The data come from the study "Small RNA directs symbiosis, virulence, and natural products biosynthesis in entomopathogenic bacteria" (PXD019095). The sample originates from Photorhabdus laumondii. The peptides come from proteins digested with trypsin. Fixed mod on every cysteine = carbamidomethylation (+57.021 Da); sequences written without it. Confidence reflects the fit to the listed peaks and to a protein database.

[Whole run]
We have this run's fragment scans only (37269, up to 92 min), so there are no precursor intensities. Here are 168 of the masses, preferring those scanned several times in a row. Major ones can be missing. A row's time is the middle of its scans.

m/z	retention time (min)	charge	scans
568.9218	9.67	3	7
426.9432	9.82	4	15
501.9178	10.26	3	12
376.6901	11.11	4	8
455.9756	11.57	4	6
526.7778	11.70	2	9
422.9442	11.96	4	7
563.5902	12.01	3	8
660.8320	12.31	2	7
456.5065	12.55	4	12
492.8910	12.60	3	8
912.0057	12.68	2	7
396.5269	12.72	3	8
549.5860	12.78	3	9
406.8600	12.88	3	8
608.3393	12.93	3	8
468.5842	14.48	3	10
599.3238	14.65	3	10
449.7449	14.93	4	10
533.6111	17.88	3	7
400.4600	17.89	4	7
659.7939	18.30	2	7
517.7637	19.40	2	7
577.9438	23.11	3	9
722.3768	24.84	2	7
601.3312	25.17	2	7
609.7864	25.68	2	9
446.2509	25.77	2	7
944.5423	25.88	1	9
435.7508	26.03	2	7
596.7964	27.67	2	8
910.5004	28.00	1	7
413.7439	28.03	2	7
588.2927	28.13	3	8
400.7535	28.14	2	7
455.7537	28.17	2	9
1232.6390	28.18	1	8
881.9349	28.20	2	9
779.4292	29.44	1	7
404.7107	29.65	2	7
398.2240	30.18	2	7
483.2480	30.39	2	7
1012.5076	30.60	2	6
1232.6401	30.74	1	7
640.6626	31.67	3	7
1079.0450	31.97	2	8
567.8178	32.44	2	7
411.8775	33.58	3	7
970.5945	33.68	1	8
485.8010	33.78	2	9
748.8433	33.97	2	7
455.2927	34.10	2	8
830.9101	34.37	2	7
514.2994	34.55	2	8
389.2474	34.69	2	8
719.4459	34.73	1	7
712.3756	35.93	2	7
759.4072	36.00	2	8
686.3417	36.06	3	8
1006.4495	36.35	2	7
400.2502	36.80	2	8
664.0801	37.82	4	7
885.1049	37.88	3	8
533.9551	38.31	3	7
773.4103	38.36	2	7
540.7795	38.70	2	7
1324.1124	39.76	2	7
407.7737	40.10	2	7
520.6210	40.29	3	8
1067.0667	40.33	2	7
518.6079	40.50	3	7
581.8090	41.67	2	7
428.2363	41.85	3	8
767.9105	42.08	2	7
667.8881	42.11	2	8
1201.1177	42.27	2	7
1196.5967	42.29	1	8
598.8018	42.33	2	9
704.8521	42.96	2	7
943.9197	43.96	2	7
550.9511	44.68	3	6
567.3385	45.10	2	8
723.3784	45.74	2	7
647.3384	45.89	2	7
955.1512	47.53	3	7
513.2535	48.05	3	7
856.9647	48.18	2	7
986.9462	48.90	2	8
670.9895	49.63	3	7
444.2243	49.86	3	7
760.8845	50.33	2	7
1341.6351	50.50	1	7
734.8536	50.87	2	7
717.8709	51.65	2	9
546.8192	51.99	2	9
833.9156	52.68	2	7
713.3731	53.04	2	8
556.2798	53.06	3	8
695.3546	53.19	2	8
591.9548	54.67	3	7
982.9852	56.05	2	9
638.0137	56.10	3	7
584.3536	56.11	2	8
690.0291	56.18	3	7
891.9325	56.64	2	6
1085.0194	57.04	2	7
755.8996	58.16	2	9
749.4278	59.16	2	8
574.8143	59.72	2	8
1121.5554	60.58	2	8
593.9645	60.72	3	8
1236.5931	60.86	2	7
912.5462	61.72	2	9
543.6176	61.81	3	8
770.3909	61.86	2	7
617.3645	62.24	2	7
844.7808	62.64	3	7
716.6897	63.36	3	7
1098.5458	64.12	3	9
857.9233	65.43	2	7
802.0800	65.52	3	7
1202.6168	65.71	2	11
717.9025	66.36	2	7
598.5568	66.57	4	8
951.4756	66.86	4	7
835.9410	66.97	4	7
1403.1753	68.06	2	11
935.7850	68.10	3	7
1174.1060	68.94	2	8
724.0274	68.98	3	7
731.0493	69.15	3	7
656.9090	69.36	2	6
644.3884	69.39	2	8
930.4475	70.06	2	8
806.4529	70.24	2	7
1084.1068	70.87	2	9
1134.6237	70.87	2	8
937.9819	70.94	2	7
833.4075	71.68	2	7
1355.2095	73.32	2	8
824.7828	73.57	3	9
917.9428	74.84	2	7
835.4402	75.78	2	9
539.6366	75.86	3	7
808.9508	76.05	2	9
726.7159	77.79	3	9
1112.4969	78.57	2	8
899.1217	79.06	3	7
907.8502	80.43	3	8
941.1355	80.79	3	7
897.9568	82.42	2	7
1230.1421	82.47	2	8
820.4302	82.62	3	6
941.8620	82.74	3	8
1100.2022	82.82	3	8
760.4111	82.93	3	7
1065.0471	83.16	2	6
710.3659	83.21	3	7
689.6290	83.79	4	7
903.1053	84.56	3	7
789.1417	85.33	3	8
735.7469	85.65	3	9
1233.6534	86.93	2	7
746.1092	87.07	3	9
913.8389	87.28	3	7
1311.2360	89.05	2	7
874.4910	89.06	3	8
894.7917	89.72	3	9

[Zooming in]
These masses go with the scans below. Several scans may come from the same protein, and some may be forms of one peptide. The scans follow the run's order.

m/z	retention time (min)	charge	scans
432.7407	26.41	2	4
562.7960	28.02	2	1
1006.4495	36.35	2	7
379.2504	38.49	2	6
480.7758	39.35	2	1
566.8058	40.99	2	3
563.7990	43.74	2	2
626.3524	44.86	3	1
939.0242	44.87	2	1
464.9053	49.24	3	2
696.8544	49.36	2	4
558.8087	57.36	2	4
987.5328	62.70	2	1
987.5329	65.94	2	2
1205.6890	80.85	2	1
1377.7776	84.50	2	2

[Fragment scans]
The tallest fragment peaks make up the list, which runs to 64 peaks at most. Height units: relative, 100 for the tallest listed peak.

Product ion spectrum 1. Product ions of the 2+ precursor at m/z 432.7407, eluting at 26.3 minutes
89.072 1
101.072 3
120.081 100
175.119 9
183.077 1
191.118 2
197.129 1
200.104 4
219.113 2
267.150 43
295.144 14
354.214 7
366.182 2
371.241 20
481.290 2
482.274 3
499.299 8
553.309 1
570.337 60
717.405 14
Peaks accounted for: 101.072 (immonium Q); 120.081 (immonium F); 175.119 (y1); 191.118 (internal FA-CO); 197.129 (internal PV); 200.104 (internal AQ); 219.113 (internal FA); 267.150 (a2); 295.144 (b2); 354.214 (y3-NH3); 366.182 (b3); 371.241 (y3); 481.290 (y4-H2O); 482.274 (y4-NH3); 499.299 (y4); 553.309 (y5-NH3); 570.337 (y5); 717.405 (y6)
Candidates:
#1 FFAQPVR (prob. 99%)
From: Malate dehydrogenase (mdh, Q7MYW9)

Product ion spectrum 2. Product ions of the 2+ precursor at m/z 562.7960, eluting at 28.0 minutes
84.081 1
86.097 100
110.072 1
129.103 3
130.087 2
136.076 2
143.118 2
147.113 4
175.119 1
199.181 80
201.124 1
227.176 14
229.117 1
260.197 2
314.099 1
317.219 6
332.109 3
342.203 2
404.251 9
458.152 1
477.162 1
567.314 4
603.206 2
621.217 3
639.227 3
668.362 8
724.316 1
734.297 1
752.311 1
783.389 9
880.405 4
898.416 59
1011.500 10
Peaks accounted for: 84.081 (immonium K-NH3); 86.097 (immonium L/I); 129.103 (y1-H2O); 130.087 (y1-NH3); 136.076 (immonium Y); 147.113 (y1); 199.181 (a2); 201.124 (internal ID-CO); 227.176 (b2); 229.117 (internal ID); 260.197 (y2); 314.099 (internal DDT-H2O); 317.219 (y3); 332.109 (internal DDT); 342.203 (b3); 404.251 (y4); 567.314 (y5); 668.362 (y6); 783.389 (y7); 880.405 (y8-H2O); 898.416 (y8); 1011.500 (y9)
Candidates:
#1 LIDDTYSGIK (prob. 99%)
From: Uncharacterized protein (GPY51_00600, A0A6L9JET8)

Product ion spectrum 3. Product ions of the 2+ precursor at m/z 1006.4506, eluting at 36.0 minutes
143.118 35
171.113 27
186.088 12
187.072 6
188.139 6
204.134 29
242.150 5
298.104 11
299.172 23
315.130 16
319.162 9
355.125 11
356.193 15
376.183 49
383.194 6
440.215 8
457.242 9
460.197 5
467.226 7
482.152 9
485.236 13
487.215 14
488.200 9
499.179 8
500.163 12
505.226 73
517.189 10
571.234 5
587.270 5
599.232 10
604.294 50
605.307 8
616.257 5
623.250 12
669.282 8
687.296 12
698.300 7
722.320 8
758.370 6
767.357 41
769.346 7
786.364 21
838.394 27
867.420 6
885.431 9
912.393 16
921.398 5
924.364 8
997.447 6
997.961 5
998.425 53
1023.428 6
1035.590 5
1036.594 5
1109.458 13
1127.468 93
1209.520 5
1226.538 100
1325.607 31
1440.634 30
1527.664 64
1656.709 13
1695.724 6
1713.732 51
Peaks accounted for: 143.118 (a2); 171.113 (b2); 186.088 (internal QG); 187.072 (internal GE); 204.134 (y2); 242.150 (internal LQ); 299.172 (b3); 315.130 (internal QGE); 319.162 (y3); 356.193 (b4); 376.183 (y4); 457.242 (a5); 467.226 (b5-H2O); 485.236 (b5); 487.215 (y5-H2O); 488.200 (y5-NH3); 505.226 (y5); 587.270 (y6-NH3); 604.294 (y6); 605.307 (y6 13C); 669.282 (b7-H2O); 687.296 (b7); 758.370 (a8); 767.357 (y7); 786.364 (b8); 838.394 (y8); 867.420 (b9-H2O); 885.431 (b9); 912.393 (y17-H2O^2); 921.398 (y17^2); 997.447 (precursor-H2O^2); 997.961 (precursor-H2O^2 13C); 998.425 (y9); 1109.458 (y10-H2O); 1127.468 (y10); 1209.520 (y11-NH3); 1226.538 (y11); 1325.607 (y12); 1440.634 (y13); 1527.664 (y14); 1656.709 (y15); 1695.724 (y16-H2O); 1713.732 (y16)
Candidates:
#1 GLQGESDVVECAYVEGDGK (prob. 99%)
From: Malate dehydrogenase (mdh, Q7MYW9)

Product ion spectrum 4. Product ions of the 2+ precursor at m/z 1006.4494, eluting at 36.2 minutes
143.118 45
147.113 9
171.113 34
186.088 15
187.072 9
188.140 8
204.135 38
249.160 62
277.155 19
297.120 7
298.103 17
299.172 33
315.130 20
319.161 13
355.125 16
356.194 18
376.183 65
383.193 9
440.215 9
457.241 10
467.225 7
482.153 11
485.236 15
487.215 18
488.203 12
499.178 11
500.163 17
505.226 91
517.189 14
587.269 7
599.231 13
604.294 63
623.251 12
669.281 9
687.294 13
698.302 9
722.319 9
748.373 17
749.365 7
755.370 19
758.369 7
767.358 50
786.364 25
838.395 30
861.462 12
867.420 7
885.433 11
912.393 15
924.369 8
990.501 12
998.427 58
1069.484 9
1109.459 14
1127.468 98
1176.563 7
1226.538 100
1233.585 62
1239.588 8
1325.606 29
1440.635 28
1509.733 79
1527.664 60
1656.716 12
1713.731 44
Same precursor as scan 3 and at about the same time. Recurring here: scan 3's y9, y10, y11, y12, y13, y14, y15 and y16.
Peaks accounted for: 143.118 (a2); 147.113 (y1); 171.113 (b2); 186.088 (internal QG); 187.072 (internal GE); 204.135 (y2); 297.120 (internal QGE-H2O); 299.172 (b3); 315.130 (internal QGE); 319.161 (y3); 356.194 (b4); 376.183 (y4); 457.241 (a5); 467.225 (b5-H2O); 485.236 (b5); 487.215 (y5-H2O); 488.203 (y5-NH3); 505.226 (y5); 587.269 (y6-NH3); 604.294 (y6); 669.281 (b7-H2O); 687.294 (b7); 758.369 (a8); 767.358 (y7); 786.364 (b8); 838.395 (y8); 867.420 (b9-H2O); 885.433 (b9); 912.393 (y17-H2O^2); 998.427 (y9); 1109.459 (y10-H2O); 1127.468 (y10); 1226.538 (y11); 1325.606 (y12); 1440.635 (y13); 1527.664 (y14); 1656.716 (y15); 1713.731 (y16)
Candidates:
#1 GLQGESDVVECAYVEGDGK (prob. 99%)
From: Malate dehydrogenase (mdh, Q7MYW9)

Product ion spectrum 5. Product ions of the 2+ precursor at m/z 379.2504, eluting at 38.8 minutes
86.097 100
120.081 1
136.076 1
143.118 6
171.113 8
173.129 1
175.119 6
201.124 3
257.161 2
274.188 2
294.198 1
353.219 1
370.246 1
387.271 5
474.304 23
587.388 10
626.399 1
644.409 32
Peaks accounted for: 86.097 (immonium L/I); 143.118 (a2); 171.113 (b2); 173.129 (internal LS-CO); 175.119 (y1); 201.124 (internal LS); 257.161 (y2-NH3); 274.188 (y2); 294.198 (y5^2); 353.219 (b4-H2O); 370.246 (precursor-H2O^2); 387.271 (y3); 474.304 (y4); 587.388 (y5); 626.399 (y6-H2O); 644.409 (y6)
Candidates:
#1 LGLSLVR (prob. 90%)
#2 IGISLVR (prob. 10%)
The sequence fits with Ile and with Leu.
From: Malate dehydrogenase (mdh, Q7MYW9)

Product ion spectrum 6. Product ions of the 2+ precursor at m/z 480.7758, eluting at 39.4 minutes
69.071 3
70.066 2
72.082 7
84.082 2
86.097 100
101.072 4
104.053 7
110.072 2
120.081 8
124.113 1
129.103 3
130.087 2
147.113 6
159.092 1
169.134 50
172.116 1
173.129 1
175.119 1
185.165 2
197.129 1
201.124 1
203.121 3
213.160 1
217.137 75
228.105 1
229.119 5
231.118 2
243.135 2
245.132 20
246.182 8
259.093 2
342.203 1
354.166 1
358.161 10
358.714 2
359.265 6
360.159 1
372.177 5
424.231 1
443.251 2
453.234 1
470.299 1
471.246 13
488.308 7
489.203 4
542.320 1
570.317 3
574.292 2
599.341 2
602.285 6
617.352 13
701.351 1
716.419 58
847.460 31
Peaks accounted for: 72.082 (immonium V); 84.082 (immonium K-NH3); 86.097 (immonium L/I); 104.053 (immonium M); 129.103 (y1-H2O); 130.087 (y1-NH3); 147.113 (y1); 185.165 (internal LV-CO); 201.124 (internal VE-CO); 203.121 (internal MV-CO); 213.160 (internal LV); 217.137 (a2); 229.119 (internal VE); 231.118 (internal MV); 243.135 (internal EL); 245.132 (b2); 246.182 (y2); 259.093 (internal EE); 342.203 (internal ELV); 354.166 (internal EEL-H2O); 358.161 (internal VEE); 358.714 (y6^2); 359.265 (y3); 360.159 (internal MVE); 372.177 (internal EEL); 424.231 (y7^2); 470.299 (y4-H2O); 471.246 (internal VEEL); 488.308 (y4); 489.203 (internal MVEE); 574.292 (a5); 599.341 (y5-H2O); 602.285 (b5); 617.352 (y5); 716.419 (y6); 847.460 (y7)
Candidates:
#1 IMVEELVK (prob. 99%)
From: Xaa-Pro aminopeptidase (pepP, A0A6L9JKS7)

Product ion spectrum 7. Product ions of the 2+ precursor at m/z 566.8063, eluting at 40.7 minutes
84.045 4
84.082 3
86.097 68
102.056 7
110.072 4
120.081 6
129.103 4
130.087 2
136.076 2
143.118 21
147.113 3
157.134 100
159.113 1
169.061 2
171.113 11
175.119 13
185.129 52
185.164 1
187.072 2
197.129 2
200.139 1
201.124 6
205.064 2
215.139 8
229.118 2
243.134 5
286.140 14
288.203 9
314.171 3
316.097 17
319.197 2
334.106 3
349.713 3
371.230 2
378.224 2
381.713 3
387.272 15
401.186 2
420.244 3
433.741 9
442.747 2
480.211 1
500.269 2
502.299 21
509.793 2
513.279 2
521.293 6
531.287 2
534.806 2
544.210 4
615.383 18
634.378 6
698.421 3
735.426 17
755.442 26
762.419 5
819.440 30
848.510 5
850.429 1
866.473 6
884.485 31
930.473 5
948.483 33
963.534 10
Peaks accounted for: 84.045 (immonium E-H2O); 86.097 (immonium L/I); 102.056 (immonium E); 157.134 (a2); 169.061 (internal EG-H2O); 175.119 (y1); 185.129 (b2); 187.072 (internal EG); 201.124 (internal LD-CO); 205.064 (internal GM(ox)); 215.139 (internal LE-CO); 229.118 (internal LD); 243.134 (internal LE); 288.203 (y2); 314.171 (b3); 316.097 (internal EGM(ox)-H2O); 334.106 (internal EGM(ox)); 349.713 (y6-CH4SO^2); 381.713 (y6^2); 387.272 (y3); 502.299 (y4); 531.287 (y9^2); 534.806 (precursor-CH4SO^2); 615.383 (y5); 698.421 (y6-CH4SO); 755.442 (y7-CH4SO); 762.419 (y6); 819.440 (y7); 884.485 (y8-CH4SO); 930.473 (y8-H2O); 948.483 (y8)
Candidates:
#1 ALEGM(ox)LDVLR (prob. 99%)
From: Malate dehydrogenase (mdh, Q7MYW9)
Likely interfering peptide: GLDITITTTAK (2+), giving 147.113 (y1); 171.113 (b2); 286.140 (b3); 319.197 (y3); 420.244 (y4); 500.269 (b5); 521.293 (y5); 634.378 (y6); 735.426 (y7); 848.510 (y8); 963.534 (y9)

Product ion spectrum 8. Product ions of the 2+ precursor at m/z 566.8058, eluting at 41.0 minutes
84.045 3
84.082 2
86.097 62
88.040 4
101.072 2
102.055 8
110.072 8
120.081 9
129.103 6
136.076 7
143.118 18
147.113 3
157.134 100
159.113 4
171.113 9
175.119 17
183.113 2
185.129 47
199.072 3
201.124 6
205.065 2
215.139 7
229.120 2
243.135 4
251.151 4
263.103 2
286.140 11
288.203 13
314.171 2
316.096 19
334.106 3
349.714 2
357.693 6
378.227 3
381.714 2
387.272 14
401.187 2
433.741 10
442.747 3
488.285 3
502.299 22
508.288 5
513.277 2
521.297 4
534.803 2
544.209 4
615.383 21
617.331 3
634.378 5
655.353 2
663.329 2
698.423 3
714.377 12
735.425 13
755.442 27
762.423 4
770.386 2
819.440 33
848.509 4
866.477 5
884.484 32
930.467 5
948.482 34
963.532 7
The same precursor as scan 7 and at about the same time. Shared peaks include that scan's y2, y3, y4, y5, y6, y6^2, y7 and y8.
Peaks accounted for: 84.045 (immonium E-H2O); 86.097 (immonium L/I); 88.040 (immonium D); 102.055 (immonium E); 157.134 (a2); 175.119 (y1); 185.129 (b2); 201.124 (internal LD-CO); 205.065 (internal GM(ox)); 215.139 (internal LE-CO); 229.120 (internal LD); 243.135 (internal LE); 288.203 (y2); 314.171 (b3); 316.096 (internal EGM(ox)-H2O); 334.106 (internal EGM(ox)); 349.714 (y6-CH4SO^2); 381.714 (y6^2); 387.272 (y3); 502.299 (y4); 534.803 (precursor-CH4SO^2); 615.383 (y5); 698.423 (y6-CH4SO); 755.442 (y7-CH4SO); 762.423 (y6); 819.440 (y7); 884.484 (y8-CH4SO); 930.467 (y8-H2O); 948.482 (y8)
Candidates:
#1 ALEGM(ox)LDVLR (prob. 99%)
From: Malate dehydrogenase (mdh, Q7MYW9)

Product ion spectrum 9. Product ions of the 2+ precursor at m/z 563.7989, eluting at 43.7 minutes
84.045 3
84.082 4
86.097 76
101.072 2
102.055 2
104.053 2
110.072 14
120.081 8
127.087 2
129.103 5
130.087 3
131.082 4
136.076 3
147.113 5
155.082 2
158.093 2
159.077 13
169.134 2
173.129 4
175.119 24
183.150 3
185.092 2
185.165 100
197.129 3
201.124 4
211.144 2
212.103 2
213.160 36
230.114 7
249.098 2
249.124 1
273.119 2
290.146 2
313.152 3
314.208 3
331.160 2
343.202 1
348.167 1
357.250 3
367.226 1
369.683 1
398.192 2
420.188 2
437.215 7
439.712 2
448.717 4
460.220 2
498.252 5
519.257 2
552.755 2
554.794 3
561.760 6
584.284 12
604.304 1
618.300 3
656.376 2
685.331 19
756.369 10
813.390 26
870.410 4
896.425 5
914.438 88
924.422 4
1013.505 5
Peaks accounted for: 86.097 (immonium L/I); 120.081 (immonium F); 131.082 (internal TG-CO); 158.093 (y1-NH3); 159.077 (internal TG); 173.129 (internal VT-CO); 175.119 (y1); 185.165 (a2); 201.124 (internal VT); 212.103 (internal TGA-H2O); 213.160 (b2); 230.114 (internal TGA); 249.124 (internal TF); 273.119 (y2-NH3); 290.146 (y2); 314.208 (b3); 331.160 (internal TGAT); 369.683 (y6-H2O^2); 398.192 (y7-H2O^2); 420.188 (y3-NH3); 437.215 (y3); 448.717 (y8-H2O^2); 498.252 (y9-H2O^2); 554.794 (precursor-H2O^2); 584.284 (y4); 685.331 (y5); 756.369 (y6); 813.390 (y7); 896.425 (y8-H2O); 914.438 (y8); 1013.505 (y9)
Candidates:
#1 LVTGATFFDR (prob. 99%)
From: Uncharacterized protein (GPY51_00600, A0A6L9JET8)

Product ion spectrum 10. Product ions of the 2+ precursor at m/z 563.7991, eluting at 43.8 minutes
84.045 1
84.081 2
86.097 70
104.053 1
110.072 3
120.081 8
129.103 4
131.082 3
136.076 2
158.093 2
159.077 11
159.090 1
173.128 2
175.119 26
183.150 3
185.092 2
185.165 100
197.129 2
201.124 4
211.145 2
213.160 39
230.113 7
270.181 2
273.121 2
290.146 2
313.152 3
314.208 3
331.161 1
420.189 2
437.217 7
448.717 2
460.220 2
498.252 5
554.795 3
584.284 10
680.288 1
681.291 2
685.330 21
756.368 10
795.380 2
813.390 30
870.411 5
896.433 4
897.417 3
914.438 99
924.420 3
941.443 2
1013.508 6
Same precursor as scan 9 and at about the same time. The peaks in common include scan 9's y2, y3, y4, y5, y6, y7, y8 and y9.
Peaks accounted for: 86.097 (immonium L/I); 120.081 (immonium F); 131.082 (internal TG-CO); 158.093 (y1-NH3); 159.077 (internal TG); 173.128 (internal VT-CO); 175.119 (y1); 185.165 (a2); 201.124 (internal VT); 213.160 (b2); 230.113 (internal TGA); 273.121 (y2-NH3); 290.146 (y2); 314.208 (b3); 331.161 (internal TGAT); 420.189 (y3-NH3); 437.217 (y3); 448.717 (y8-H2O^2); 498.252 (y9-H2O^2); 554.795 (precursor-H2O^2); 584.284 (y4); 685.330 (y5); 756.368 (y6); 795.380 (y7-H2O); 813.390 (y7); 896.433 (y8-H2O); 897.417 (y8-NH3); 914.438 (y8); 1013.508 (y9)
Candidates:
#1 LVTGATFFDR (prob. 99%)
From: Uncharacterized protein (GPY51_00600, A0A6L9JET8)

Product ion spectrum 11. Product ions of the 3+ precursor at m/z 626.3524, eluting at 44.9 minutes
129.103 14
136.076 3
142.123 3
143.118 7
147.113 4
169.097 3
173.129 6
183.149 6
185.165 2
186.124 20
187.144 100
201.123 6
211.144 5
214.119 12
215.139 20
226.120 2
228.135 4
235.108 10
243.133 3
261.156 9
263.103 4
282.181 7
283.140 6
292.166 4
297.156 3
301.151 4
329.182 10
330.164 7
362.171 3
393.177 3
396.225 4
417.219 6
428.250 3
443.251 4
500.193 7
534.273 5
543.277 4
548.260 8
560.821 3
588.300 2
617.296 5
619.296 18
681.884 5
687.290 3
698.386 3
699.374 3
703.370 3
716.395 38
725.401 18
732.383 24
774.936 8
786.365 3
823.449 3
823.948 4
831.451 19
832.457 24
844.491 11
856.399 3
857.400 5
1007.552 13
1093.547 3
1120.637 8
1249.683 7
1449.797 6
Peaks accounted for: 129.103 (y1-H2O); 136.076 (immonium Y); 147.113 (y1); 173.129 (internal SL-CO); 186.124 (internal NV-CO); 187.144 (a2); 201.123 (internal SL); 214.119 (internal NV); 215.139 (b2); 228.135 (internal LN); 243.133 (internal LE); 261.156 (y2); 283.140 (internal NVS-H2O); 292.166 (internal YK); 301.151 (internal NVS); 329.182 (b3); 330.164 (internal SLE); 428.250 (b4); 443.251 (internal SLEL); 560.821 (y10^2); 681.884 (y12^2); 698.386 (y7-H2O); 699.374 (y7-NH3); 716.395 (y7); 725.401 (y13^2); 774.936 (y14^2); 823.449 (y15-NH3^2); 823.948 (y15-NH3^2 13C); 844.491 (y8); 1007.552 (y9); 1120.637 (y10); 1249.683 (y11); 1449.797 (y13)
Candidates:
#1 TLNVSLELYKPGTSINK (prob. 99%)
From: Xaa-Pro aminopeptidase (pepP, A0A6L9JKS7)

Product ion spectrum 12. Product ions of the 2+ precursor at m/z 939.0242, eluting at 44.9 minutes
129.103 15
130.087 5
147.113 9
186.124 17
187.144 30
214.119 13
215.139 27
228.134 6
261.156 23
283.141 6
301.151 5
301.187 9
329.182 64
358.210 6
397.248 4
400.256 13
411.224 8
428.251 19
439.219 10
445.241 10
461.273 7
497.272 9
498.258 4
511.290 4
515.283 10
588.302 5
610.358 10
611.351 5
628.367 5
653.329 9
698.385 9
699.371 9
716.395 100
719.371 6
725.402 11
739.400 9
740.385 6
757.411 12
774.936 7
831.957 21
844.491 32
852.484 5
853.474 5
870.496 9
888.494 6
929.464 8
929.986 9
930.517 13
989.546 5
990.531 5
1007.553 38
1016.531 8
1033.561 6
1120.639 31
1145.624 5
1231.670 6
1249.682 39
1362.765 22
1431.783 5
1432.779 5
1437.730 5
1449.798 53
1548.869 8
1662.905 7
Same neutral mass as scan 11, at another charge and at about the same time. Shared peaks include that scan's y7, y8, y9, y10, y11, y13, y13^2 and y14^2.
Peaks accounted for: 129.103 (y1-H2O); 130.087 (y1-NH3); 147.113 (y1); 186.124 (internal NV-CO); 187.144 (a2); 214.119 (internal NV); 215.139 (b2); 228.134 (internal LN); 261.156 (y2); 283.141 (internal NVS-H2O); 301.151 (internal NVS); 301.187 (a3); 329.182 (b3); 400.256 (a4); 411.224 (b4-NH3); 428.251 (b4); 461.273 (y4); 497.272 (b5-H2O); 498.258 (b5-NH3); 515.283 (b5); 610.358 (b6-H2O); 611.351 (b6-H2O 13C); 628.367 (b6); 698.385 (y7-H2O); 699.371 (y7-NH3); 716.395 (y7); 725.402 (y13^2); 739.400 (b7-H2O); 740.385 (b7-NH3); 757.411 (b7); 774.936 (y14^2); 831.957 (y15^2); 844.491 (y8); 852.484 (b8-H2O); 853.474 (b8-NH3); 870.496 (b8); 888.494 (y16^2); 930.517 (precursor-NH3^2); 989.546 (y9-H2O); 990.531 (y9-NH3); 1007.553 (y9); 1016.531 (b9-NH3); 1033.561 (b9); 1120.639 (y10); 1231.670 (y11-H2O); 1249.682 (y11); 1362.765 (y12); 1431.783 (y13-H2O); 1432.779 (y13-NH3); 1449.798 (y13); 1548.869 (y14); 1662.905 (y15)
Candidates:
#1 TLNVSLELYKPGTSINK (prob. 99%)
From: Xaa-Pro aminopeptidase (pepP, A0A6L9JKS7)

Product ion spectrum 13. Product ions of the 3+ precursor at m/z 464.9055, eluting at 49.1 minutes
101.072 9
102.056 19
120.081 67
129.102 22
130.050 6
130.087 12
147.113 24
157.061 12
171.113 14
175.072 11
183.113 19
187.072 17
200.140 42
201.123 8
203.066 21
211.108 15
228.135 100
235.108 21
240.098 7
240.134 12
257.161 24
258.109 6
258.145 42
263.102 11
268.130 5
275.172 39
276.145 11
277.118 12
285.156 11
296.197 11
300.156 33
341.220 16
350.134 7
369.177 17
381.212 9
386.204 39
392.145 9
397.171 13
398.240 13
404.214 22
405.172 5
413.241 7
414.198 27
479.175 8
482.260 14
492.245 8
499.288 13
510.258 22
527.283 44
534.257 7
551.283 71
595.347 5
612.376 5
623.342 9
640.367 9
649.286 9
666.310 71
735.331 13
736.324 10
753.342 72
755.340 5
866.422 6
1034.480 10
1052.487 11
Peaks accounted for: 101.072 (immonium Q); 102.056 (immonium E); 120.081 (immonium F); 129.102 (y1-H2O); 130.087 (y1-NH3); 147.113 (y1); 171.113 (internal IG); 175.072 (internal SD-CO); 183.113 (internal LS-H2O); 187.072 (internal GE); 200.140 (a2); 201.123 (internal LS); 203.066 (internal SD); 211.108 (b2-NH3); 228.135 (b2); 235.108 (internal DF-CO); 240.098 (internal EQ-H2O); 257.161 (y2-H2O); 258.109 (internal EQ); 258.145 (y2-NH3); 263.102 (internal DF); 275.172 (y2); 276.145 (y4^2); 277.118 (internal FE); 285.156 (internal NIG); 300.156 (internal IGE); 341.220 (b3); 350.134 (internal SDF); 381.212 (b4-NH3); 386.204 (y3-H2O); 392.145 (internal DFE); 398.240 (b4); 404.214 (y3); 405.172 (internal FEQ); 413.241 (internal IGEL); 414.198 (internal NIGE); 479.175 (internal SDFE); 499.288 (a5); 510.258 (b5-NH3); 527.283 (b5); 534.257 (y4-NH3); 551.283 (y4); 612.376 (a6); 623.342 (b6-NH3); 640.367 (b6); 649.286 (y5-NH3); 666.310 (y5); 735.331 (y6-H2O); 736.324 (y6-H2O 13C); 753.342 (y6); 866.422 (y7); 1034.480 (y9-H2O); 1052.487 (y9)
Candidates:
#1 LNIGELSDFEQK (prob. 99%)
From: Malate dehydrogenase (mdh, Q7MYW9)

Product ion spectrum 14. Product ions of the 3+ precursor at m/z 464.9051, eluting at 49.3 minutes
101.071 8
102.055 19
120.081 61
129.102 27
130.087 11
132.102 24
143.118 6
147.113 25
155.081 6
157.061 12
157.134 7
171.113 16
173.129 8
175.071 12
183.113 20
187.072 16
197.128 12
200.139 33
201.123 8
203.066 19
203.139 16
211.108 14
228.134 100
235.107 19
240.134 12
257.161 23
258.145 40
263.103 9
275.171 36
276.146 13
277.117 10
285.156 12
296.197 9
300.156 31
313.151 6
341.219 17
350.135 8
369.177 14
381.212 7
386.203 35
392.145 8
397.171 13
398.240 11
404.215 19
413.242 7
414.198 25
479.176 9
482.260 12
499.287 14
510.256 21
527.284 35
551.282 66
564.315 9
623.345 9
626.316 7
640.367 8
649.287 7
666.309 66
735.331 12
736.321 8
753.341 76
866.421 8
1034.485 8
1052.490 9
The same precursor as scan 13 and at about the same time. Shared peaks include that scan's y2, y3, y4, y4^2, y5, y6, y7 and y9.
Peaks accounted for: 101.071 (immonium Q); 102.055 (immonium E); 120.081 (immonium F); 129.102 (y1-H2O); 130.087 (y1-NH3); 143.118 (internal IG-CO); 147.113 (y1); 171.113 (internal IG); 173.129 (internal LS-CO); 175.071 (internal SD-CO); 183.113 (internal LS-H2O); 187.072 (internal GE); 200.139 (a2); 201.123 (internal LS); 203.066 (internal SD); 211.108 (b2-NH3); 228.134 (b2); 235.107 (internal DF-CO); 257.161 (y2-H2O); 258.145 (y2-NH3); 263.103 (internal DF); 275.171 (y2); 276.146 (y4^2); 277.117 (internal FE); 285.156 (internal NIG); 300.156 (internal IGE); 341.219 (b3); 350.135 (internal SDF); 381.212 (b4-NH3); 386.203 (y3-H2O); 392.145 (internal DFE); 398.240 (b4); 404.215 (y3); 413.242 (internal IGEL); 414.198 (internal NIGE); 479.176 (internal SDFE); 499.287 (a5); 510.256 (b5-NH3); 527.284 (b5); 551.282 (y4); 623.345 (b6-NH3); 640.367 (b6); 649.287 (y5-NH3); 666.309 (y5); 735.331 (y6-H2O); 736.321 (y6-NH3); 753.341 (y6); 866.421 (y7); 1034.485 (y9-H2O); 1052.490 (y9)
Candidates:
#1 LNIGELSDFEQK (prob. 99%)
From: Malate dehydrogenase (mdh, Q7MYW9)

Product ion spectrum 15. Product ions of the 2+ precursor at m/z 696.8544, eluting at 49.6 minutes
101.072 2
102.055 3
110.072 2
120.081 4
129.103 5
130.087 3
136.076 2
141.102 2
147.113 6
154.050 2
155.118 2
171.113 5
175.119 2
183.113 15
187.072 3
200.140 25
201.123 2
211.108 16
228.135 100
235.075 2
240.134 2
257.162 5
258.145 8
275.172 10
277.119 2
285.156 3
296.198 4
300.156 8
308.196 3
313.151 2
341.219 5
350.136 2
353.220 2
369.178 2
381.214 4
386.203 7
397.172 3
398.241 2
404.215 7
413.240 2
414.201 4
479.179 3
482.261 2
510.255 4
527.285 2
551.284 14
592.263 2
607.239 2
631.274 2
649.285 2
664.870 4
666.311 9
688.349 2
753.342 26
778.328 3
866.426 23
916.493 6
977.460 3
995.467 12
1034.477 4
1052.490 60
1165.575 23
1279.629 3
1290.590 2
The same neutral mass as scan 13, at another charge and at about the same time. Shared peaks include scan 13's y1, y2, y3, y4, y5, y6, y7 and y9.
Peaks accounted for: 101.072 (immonium Q); 102.055 (immonium E); 120.081 (immonium F); 129.103 (y1-H2O); 130.087 (y1-NH3); 147.113 (y1); 171.113 (internal IG); 183.113 (internal LS-H2O); 187.072 (internal GE); 200.140 (a2); 201.123 (internal LS); 211.108 (b2-NH3); 228.135 (b2); 257.162 (y2-H2O); 258.145 (y2-NH3); 275.172 (y2); 277.119 (internal FE); 285.156 (internal NIG); 300.156 (internal IGE); 341.219 (b3); 350.136 (internal SDF); 381.214 (b4-NH3); 386.203 (y3-H2O); 398.241 (b4); 404.215 (y3); 413.240 (internal IGEL); 414.201 (internal NIGE); 479.179 (internal SDFE); 510.255 (b5-NH3); 527.285 (b5); 551.284 (y4); 649.285 (y5-NH3); 666.311 (y5); 688.349 (precursor-NH3^2); 753.342 (y6); 866.426 (y7); 977.460 (y8-H2O); 995.467 (y8); 1034.477 (y9-H2O); 1052.490 (y9); 1165.575 (y10); 1279.629 (y11)
Candidates:
#1 LNIGELSDFEQK (prob. 99%)
From: Malate dehydrogenase (mdh, Q7MYW9)

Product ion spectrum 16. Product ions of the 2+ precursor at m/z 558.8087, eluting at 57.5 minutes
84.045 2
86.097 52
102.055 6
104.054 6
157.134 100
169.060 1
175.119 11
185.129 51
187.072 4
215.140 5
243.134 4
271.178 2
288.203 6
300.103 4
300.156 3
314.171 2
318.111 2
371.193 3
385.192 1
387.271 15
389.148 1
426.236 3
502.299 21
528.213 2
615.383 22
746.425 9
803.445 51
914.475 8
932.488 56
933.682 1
Against scan 8, this peptide measures about 15.99 Da lighter. Shared peaks include scan 8's b2, b3, y1, y2, y3, y4 and y5. Shifted by that mass: scan 8's y6 to 746.425, y7 to 803.445, y8 to 932.488.
Peaks accounted for: 84.045 (immonium E-H2O); 86.097 (immonium L/I); 102.055 (immonium E); 104.054 (immonium M); 157.134 (a2); 169.060 (internal EG-H2O); 175.119 (y1); 185.129 (b2); 187.072 (internal EG); 215.140 (internal LE-CO); 243.134 (internal LE); 271.178 (y2-NH3); 288.203 (y2); 300.103 (internal EGM-H2O); 300.156 (internal LEG); 314.171 (b3); 318.111 (internal EGM); 371.193 (b4); 387.271 (y3); 502.299 (y4); 615.383 (y5); 746.425 (y6); 803.445 (y7); 914.475 (y8-H2O); 932.488 (y8)
Candidates:
#1 ALEGMLDVLR (prob. 99%)
From: Malate dehydrogenase (mdh, Q7MYW9)

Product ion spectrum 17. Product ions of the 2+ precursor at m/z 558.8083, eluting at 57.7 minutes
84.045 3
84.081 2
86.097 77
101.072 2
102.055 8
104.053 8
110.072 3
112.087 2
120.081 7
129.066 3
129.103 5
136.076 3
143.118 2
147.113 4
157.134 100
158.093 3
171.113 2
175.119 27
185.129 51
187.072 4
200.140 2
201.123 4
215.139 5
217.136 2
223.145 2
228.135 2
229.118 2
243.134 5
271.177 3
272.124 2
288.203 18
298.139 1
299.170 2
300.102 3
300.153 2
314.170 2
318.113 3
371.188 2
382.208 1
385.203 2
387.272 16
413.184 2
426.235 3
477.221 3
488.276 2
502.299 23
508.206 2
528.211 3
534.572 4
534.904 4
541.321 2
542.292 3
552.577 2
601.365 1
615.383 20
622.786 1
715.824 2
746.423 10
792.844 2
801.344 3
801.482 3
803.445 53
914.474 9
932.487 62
Same precursor as scan 16 and at about the same time. Shared peaks include that scan's y1, y2, y3, y4, y5, y6, y7 and y8.
Peaks accounted for: 84.045 (immonium E-H2O); 86.097 (immonium L/I); 102.055 (immonium E); 104.053 (immonium M); 112.087 (immonium R-NH3); 157.134 (a2); 158.093 (y1-NH3); 175.119 (y1); 185.129 (b2); 187.072 (internal EG); 201.123 (internal LD-CO); 215.139 (internal LE-CO); 229.118 (internal LD); 243.134 (internal LE); 271.177 (y2-NH3); 288.203 (y2); 300.102 (internal EGM-H2O); 300.153 (internal LEG); 314.170 (b3); 318.113 (internal EGM); 371.188 (b4); 387.272 (y3); 502.299 (y4); 615.383 (y5); 746.423 (y6); 803.445 (y7); 914.474 (y8-H2O); 932.487 (y8)
Candidates:
#1 ALEGMLDVLR (prob. 99%)
From: Malate dehydrogenase (mdh, Q7MYW9)

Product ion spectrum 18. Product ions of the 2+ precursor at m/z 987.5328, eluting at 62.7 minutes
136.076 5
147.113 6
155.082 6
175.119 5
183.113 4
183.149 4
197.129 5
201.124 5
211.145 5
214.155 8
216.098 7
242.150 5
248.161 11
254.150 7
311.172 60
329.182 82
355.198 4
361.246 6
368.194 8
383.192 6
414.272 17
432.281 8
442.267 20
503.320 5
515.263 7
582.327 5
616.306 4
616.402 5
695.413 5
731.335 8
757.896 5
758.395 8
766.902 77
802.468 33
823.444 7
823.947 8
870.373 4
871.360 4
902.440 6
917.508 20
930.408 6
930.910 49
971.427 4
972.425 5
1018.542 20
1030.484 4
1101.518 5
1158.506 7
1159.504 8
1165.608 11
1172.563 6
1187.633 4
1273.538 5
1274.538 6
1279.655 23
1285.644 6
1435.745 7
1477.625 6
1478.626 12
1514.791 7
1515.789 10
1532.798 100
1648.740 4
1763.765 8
Peaks accounted for: 147.113 (y1); 155.082 (internal PG); 183.113 (b2-H2O); 183.149 (internal IP-CO); 201.124 (b2); 211.145 (internal IP); 214.155 (internal QI-CO); 216.098 (internal SQ); 242.150 (internal QI); 248.161 (y2); 254.150 (internal PGV); 311.172 (b3-H2O); 329.182 (b3); 361.246 (y3); 368.194 (internal PGVN); 414.272 (y4-H2O); 432.281 (y4); 442.267 (b4); 503.320 (y5); 515.263 (internal PGVNF); 616.306 (internal PGVNFT); 616.402 (y6); 695.413 (b7); 757.896 (y15-H2O^2); 758.395 (y15-NH3^2); 766.902 (y15^2); 802.468 (y8); 823.444 (y16^2); 823.947 (y16^2 13C); 1018.542 (y10); 1165.608 (y11); 1279.655 (y12); 1435.745 (y14); 1514.791 (y15-H2O); 1515.789 (y15-H2O 13C); 1532.798 (y15)
Candidates:
#1 LSQIPGVNFTDGELAALTK (prob. 99%)
From: Malate dehydrogenase (mdh, Q7MYW9)

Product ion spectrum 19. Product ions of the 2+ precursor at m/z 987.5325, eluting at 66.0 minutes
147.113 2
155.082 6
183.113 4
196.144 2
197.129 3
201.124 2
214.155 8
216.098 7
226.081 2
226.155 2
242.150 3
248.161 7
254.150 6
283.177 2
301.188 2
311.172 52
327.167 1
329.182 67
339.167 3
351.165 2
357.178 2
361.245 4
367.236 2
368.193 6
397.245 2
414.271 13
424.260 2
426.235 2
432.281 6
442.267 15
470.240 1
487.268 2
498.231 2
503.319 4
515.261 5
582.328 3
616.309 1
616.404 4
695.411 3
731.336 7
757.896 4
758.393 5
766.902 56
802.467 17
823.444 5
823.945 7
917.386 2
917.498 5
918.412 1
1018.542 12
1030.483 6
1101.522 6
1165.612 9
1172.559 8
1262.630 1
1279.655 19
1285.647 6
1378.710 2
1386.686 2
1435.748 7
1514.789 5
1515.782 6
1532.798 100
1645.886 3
Same precursor as scan 18, but 3 min later. The peaks in common include that scan's y8, y10, y11, y12, y14, y15, y15^2 and y16^2.
Peaks accounted for: 147.113 (y1); 155.082 (internal PG); 183.113 (b2-H2O); 201.124 (b2); 214.155 (internal QI-CO); 216.098 (internal SQ); 242.150 (internal QI); 248.161 (y2); 254.150 (internal PGV); 301.188 (a3); 311.172 (b3-H2O); 329.182 (b3); 361.245 (y3); 367.236 (internal IPGV); 368.193 (internal PGVN); 414.271 (y4-H2O); 424.260 (b4-H2O); 426.235 (internal SQIP); 432.281 (y4); 442.267 (b4); 503.319 (y5); 515.261 (internal PGVNF); 616.309 (internal PGVNFT); 616.404 (y6); 695.411 (b7); 757.896 (y15-H2O^2); 758.393 (y15-NH3^2); 766.902 (y15^2); 802.467 (y8); 823.444 (y16^2); 823.945 (y16^2 13C); 917.498 (y9); 1018.542 (y10); 1165.612 (y11); 1262.630 (y12-NH3); 1279.655 (y12); 1435.748 (y14); 1514.789 (y15-H2O); 1515.782 (y15-NH3); 1532.798 (y15); 1645.886 (y16)
Candidates:
#1 LSQIPGVNFTDGELAALTK (prob. 99%)
From: Malate dehydrogenase (mdh, Q7MYW9)

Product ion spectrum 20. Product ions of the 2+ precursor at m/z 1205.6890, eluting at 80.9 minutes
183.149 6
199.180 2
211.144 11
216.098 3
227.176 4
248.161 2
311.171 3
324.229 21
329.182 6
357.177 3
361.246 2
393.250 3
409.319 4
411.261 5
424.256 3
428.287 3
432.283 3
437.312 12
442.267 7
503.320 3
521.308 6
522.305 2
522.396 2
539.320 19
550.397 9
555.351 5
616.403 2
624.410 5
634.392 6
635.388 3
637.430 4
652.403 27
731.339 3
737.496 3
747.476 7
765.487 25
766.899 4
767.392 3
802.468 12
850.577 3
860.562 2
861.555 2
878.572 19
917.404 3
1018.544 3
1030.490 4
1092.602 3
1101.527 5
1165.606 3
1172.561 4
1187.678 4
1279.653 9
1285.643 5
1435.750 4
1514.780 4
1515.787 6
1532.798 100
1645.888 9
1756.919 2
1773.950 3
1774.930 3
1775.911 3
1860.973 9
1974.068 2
Against scan 18, this peptide measures about 436.31 Da heavier. Shared peaks include scan 18's y6, y8, y10, y11, y12, y14, y15 and y15^2. Shifted by that mass: that scan's b2 to 637.430 (b6 here), b3 to 765.487 (b7 here), b4 to 878.572 (b8 here).
Peaks accounted for: 183.149 (internal LP-CO); 199.180 (a2); 211.144 (internal LP); 216.098 (internal SQ); 227.176 (b2); 248.161 (y2); 311.171 (internal LSQ-H2O); 324.229 (b3); 329.182 (internal LSQ); 361.246 (y3); 409.319 (a4); 411.261 (internal PLLS); 432.283 (y4); 437.312 (b4); 442.267 (internal LLSQ); 503.320 (y5); 522.396 (a5); 539.320 (internal PLLSQ); 550.397 (b5); 616.403 (y6); 637.430 (b6); 652.403 (internal PLLSQI); 737.496 (a7); 747.476 (b7-H2O); 765.487 (b7); 766.899 (y15^2); 767.392 (y15^2 13C); 802.468 (y8); 850.577 (a8); 860.562 (b8-H2O); 861.555 (b8-H2O 13C); 878.572 (b8); 1018.544 (y10); 1092.602 (y21^2); 1165.606 (y11); 1279.653 (y12); 1435.750 (y14); 1514.780 (y15-H2O); 1515.787 (y15-H2O 13C); 1532.798 (y15); 1645.888 (y16); 1756.919 (y17-NH3); 1773.950 (y17); 1774.930 (y17 13C); 1775.911 (y17 13C2); 1860.973 (y18); 1974.068 (y19)
Candidates:
#1 ILPLLSQIPGVNFTDGELAALTK (prob. 99%)
From: Malate dehydrogenase (mdh, Q7MYW9)

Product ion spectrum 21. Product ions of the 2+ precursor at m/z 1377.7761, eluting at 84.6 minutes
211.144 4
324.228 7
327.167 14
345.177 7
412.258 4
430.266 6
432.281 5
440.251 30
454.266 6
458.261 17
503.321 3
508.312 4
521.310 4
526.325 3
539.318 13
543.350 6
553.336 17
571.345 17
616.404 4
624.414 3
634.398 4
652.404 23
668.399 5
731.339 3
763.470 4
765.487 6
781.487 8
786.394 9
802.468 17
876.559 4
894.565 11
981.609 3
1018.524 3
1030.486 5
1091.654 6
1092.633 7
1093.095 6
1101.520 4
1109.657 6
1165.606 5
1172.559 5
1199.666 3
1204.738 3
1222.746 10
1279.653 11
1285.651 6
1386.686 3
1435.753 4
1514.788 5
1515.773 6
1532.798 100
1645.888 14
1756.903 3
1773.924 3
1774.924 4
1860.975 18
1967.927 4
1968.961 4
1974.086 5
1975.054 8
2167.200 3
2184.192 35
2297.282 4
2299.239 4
Compared with scan 20, this peptide measures about 344.17 Da heavier. Shared peaks include that scan's y8, y11, y12, y14, y15, y16, y17 and y18. Moved by the same mass: scan 20's b2 to 571.345 (b6 here), b3 to 668.399 (b7 here), b4 to 781.487 (b8 here), b5 to 894.565 (b9 here), b6 to 981.609 (b10 here).
Peaks accounted for: 211.144 (internal LP); 324.228 (internal ILP); 327.167 (b4-H2O); 345.177 (b4); 430.266 (a5); 432.281 (y4); 440.251 (b5-H2O); 458.261 (b5); 503.321 (y5); 539.318 (internal PLLSQ); 543.350 (a6); 553.336 (b6-H2O); 571.345 (b6); 616.404 (y6); 652.404 (internal PLLSQI); 668.399 (b7); 763.470 (b8-H2O); 781.487 (b8); 802.468 (y8); 876.559 (b9-H2O); 894.565 (b9); 981.609 (b10); 1091.654 (b11-H2O); 1109.657 (b11); 1165.606 (y11); 1204.738 (b12-H2O); 1222.746 (b12); 1279.653 (y12); 1435.753 (y14); 1514.788 (y15-H2O); 1515.773 (y15-NH3); 1532.798 (y15); 1645.888 (y16); 1756.903 (y17-NH3); 1773.924 (y17); 1774.924 (y17 13C); 1860.975 (y18); 2184.192 (y21); 2297.282 (y22)
Candidates:
#1 SGVTILPLLSQIPGVNFTDGELAALTK (prob. 99%)
From: Malate dehydrogenase (mdh, Q7MYW9)

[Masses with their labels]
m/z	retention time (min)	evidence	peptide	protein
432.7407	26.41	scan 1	FFAQPVR	mdh
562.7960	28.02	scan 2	LIDDTYSGIK	Uncharacterized protein (A0A6L9JET8)
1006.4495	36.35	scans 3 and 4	GLQGESDVVECAYVEGDGK	mdh
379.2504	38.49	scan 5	LGLSLVR	mdh
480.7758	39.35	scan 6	IMVEELVK	pepP
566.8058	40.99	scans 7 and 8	ALEGM(ox)LDVLR	mdh
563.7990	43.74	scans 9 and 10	LVTGATFFDR	Uncharacterized protein (A0A6L9JET8)
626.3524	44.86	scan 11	TLNVSLELYKPGTSINK	pepP
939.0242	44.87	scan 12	TLNVSLELYKPGTSINK	pepP
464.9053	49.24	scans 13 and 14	LNIGELSDFEQK	mdh
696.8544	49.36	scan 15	LNIGELSDFEQK	mdh
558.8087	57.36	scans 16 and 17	ALEGMLDVLR	mdh
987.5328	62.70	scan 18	LSQIPGVNFTDGELAALTK	mdh
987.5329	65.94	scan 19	LSQIPGVNFTDGELAALTK	mdh
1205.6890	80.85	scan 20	ILPLLSQIPGVNFTDGELAALTK	mdh
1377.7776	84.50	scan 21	SGVTILPLLSQIPGVNFTDGELAALTK	mdh

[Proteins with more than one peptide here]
- Scans 1, 3, 4, 5, 7, 8, 13, 14, 15, 16, 17, 18, 19, 20 and 21: 8 peptides of Malate dehydrogenase (mdh, Q7MYW9). These scans cover residues 178-204, 234-259, 263-269 and 279-300 of its 312 residues.
- Scans 2, 9 and 10: 2 peptides of Uncharacterized protein (GPY51_00600, A0A6L9JET8). These scans cover residues 5-14 and 101-110 of its 206 residues.
- Scans 6, 11 and 12: 2 peptides of Xaa-Pro aminopeptidase (pepP, A0A6L9JKS7). These scans cover residues 294-310 and 318-325 of its 438 residues.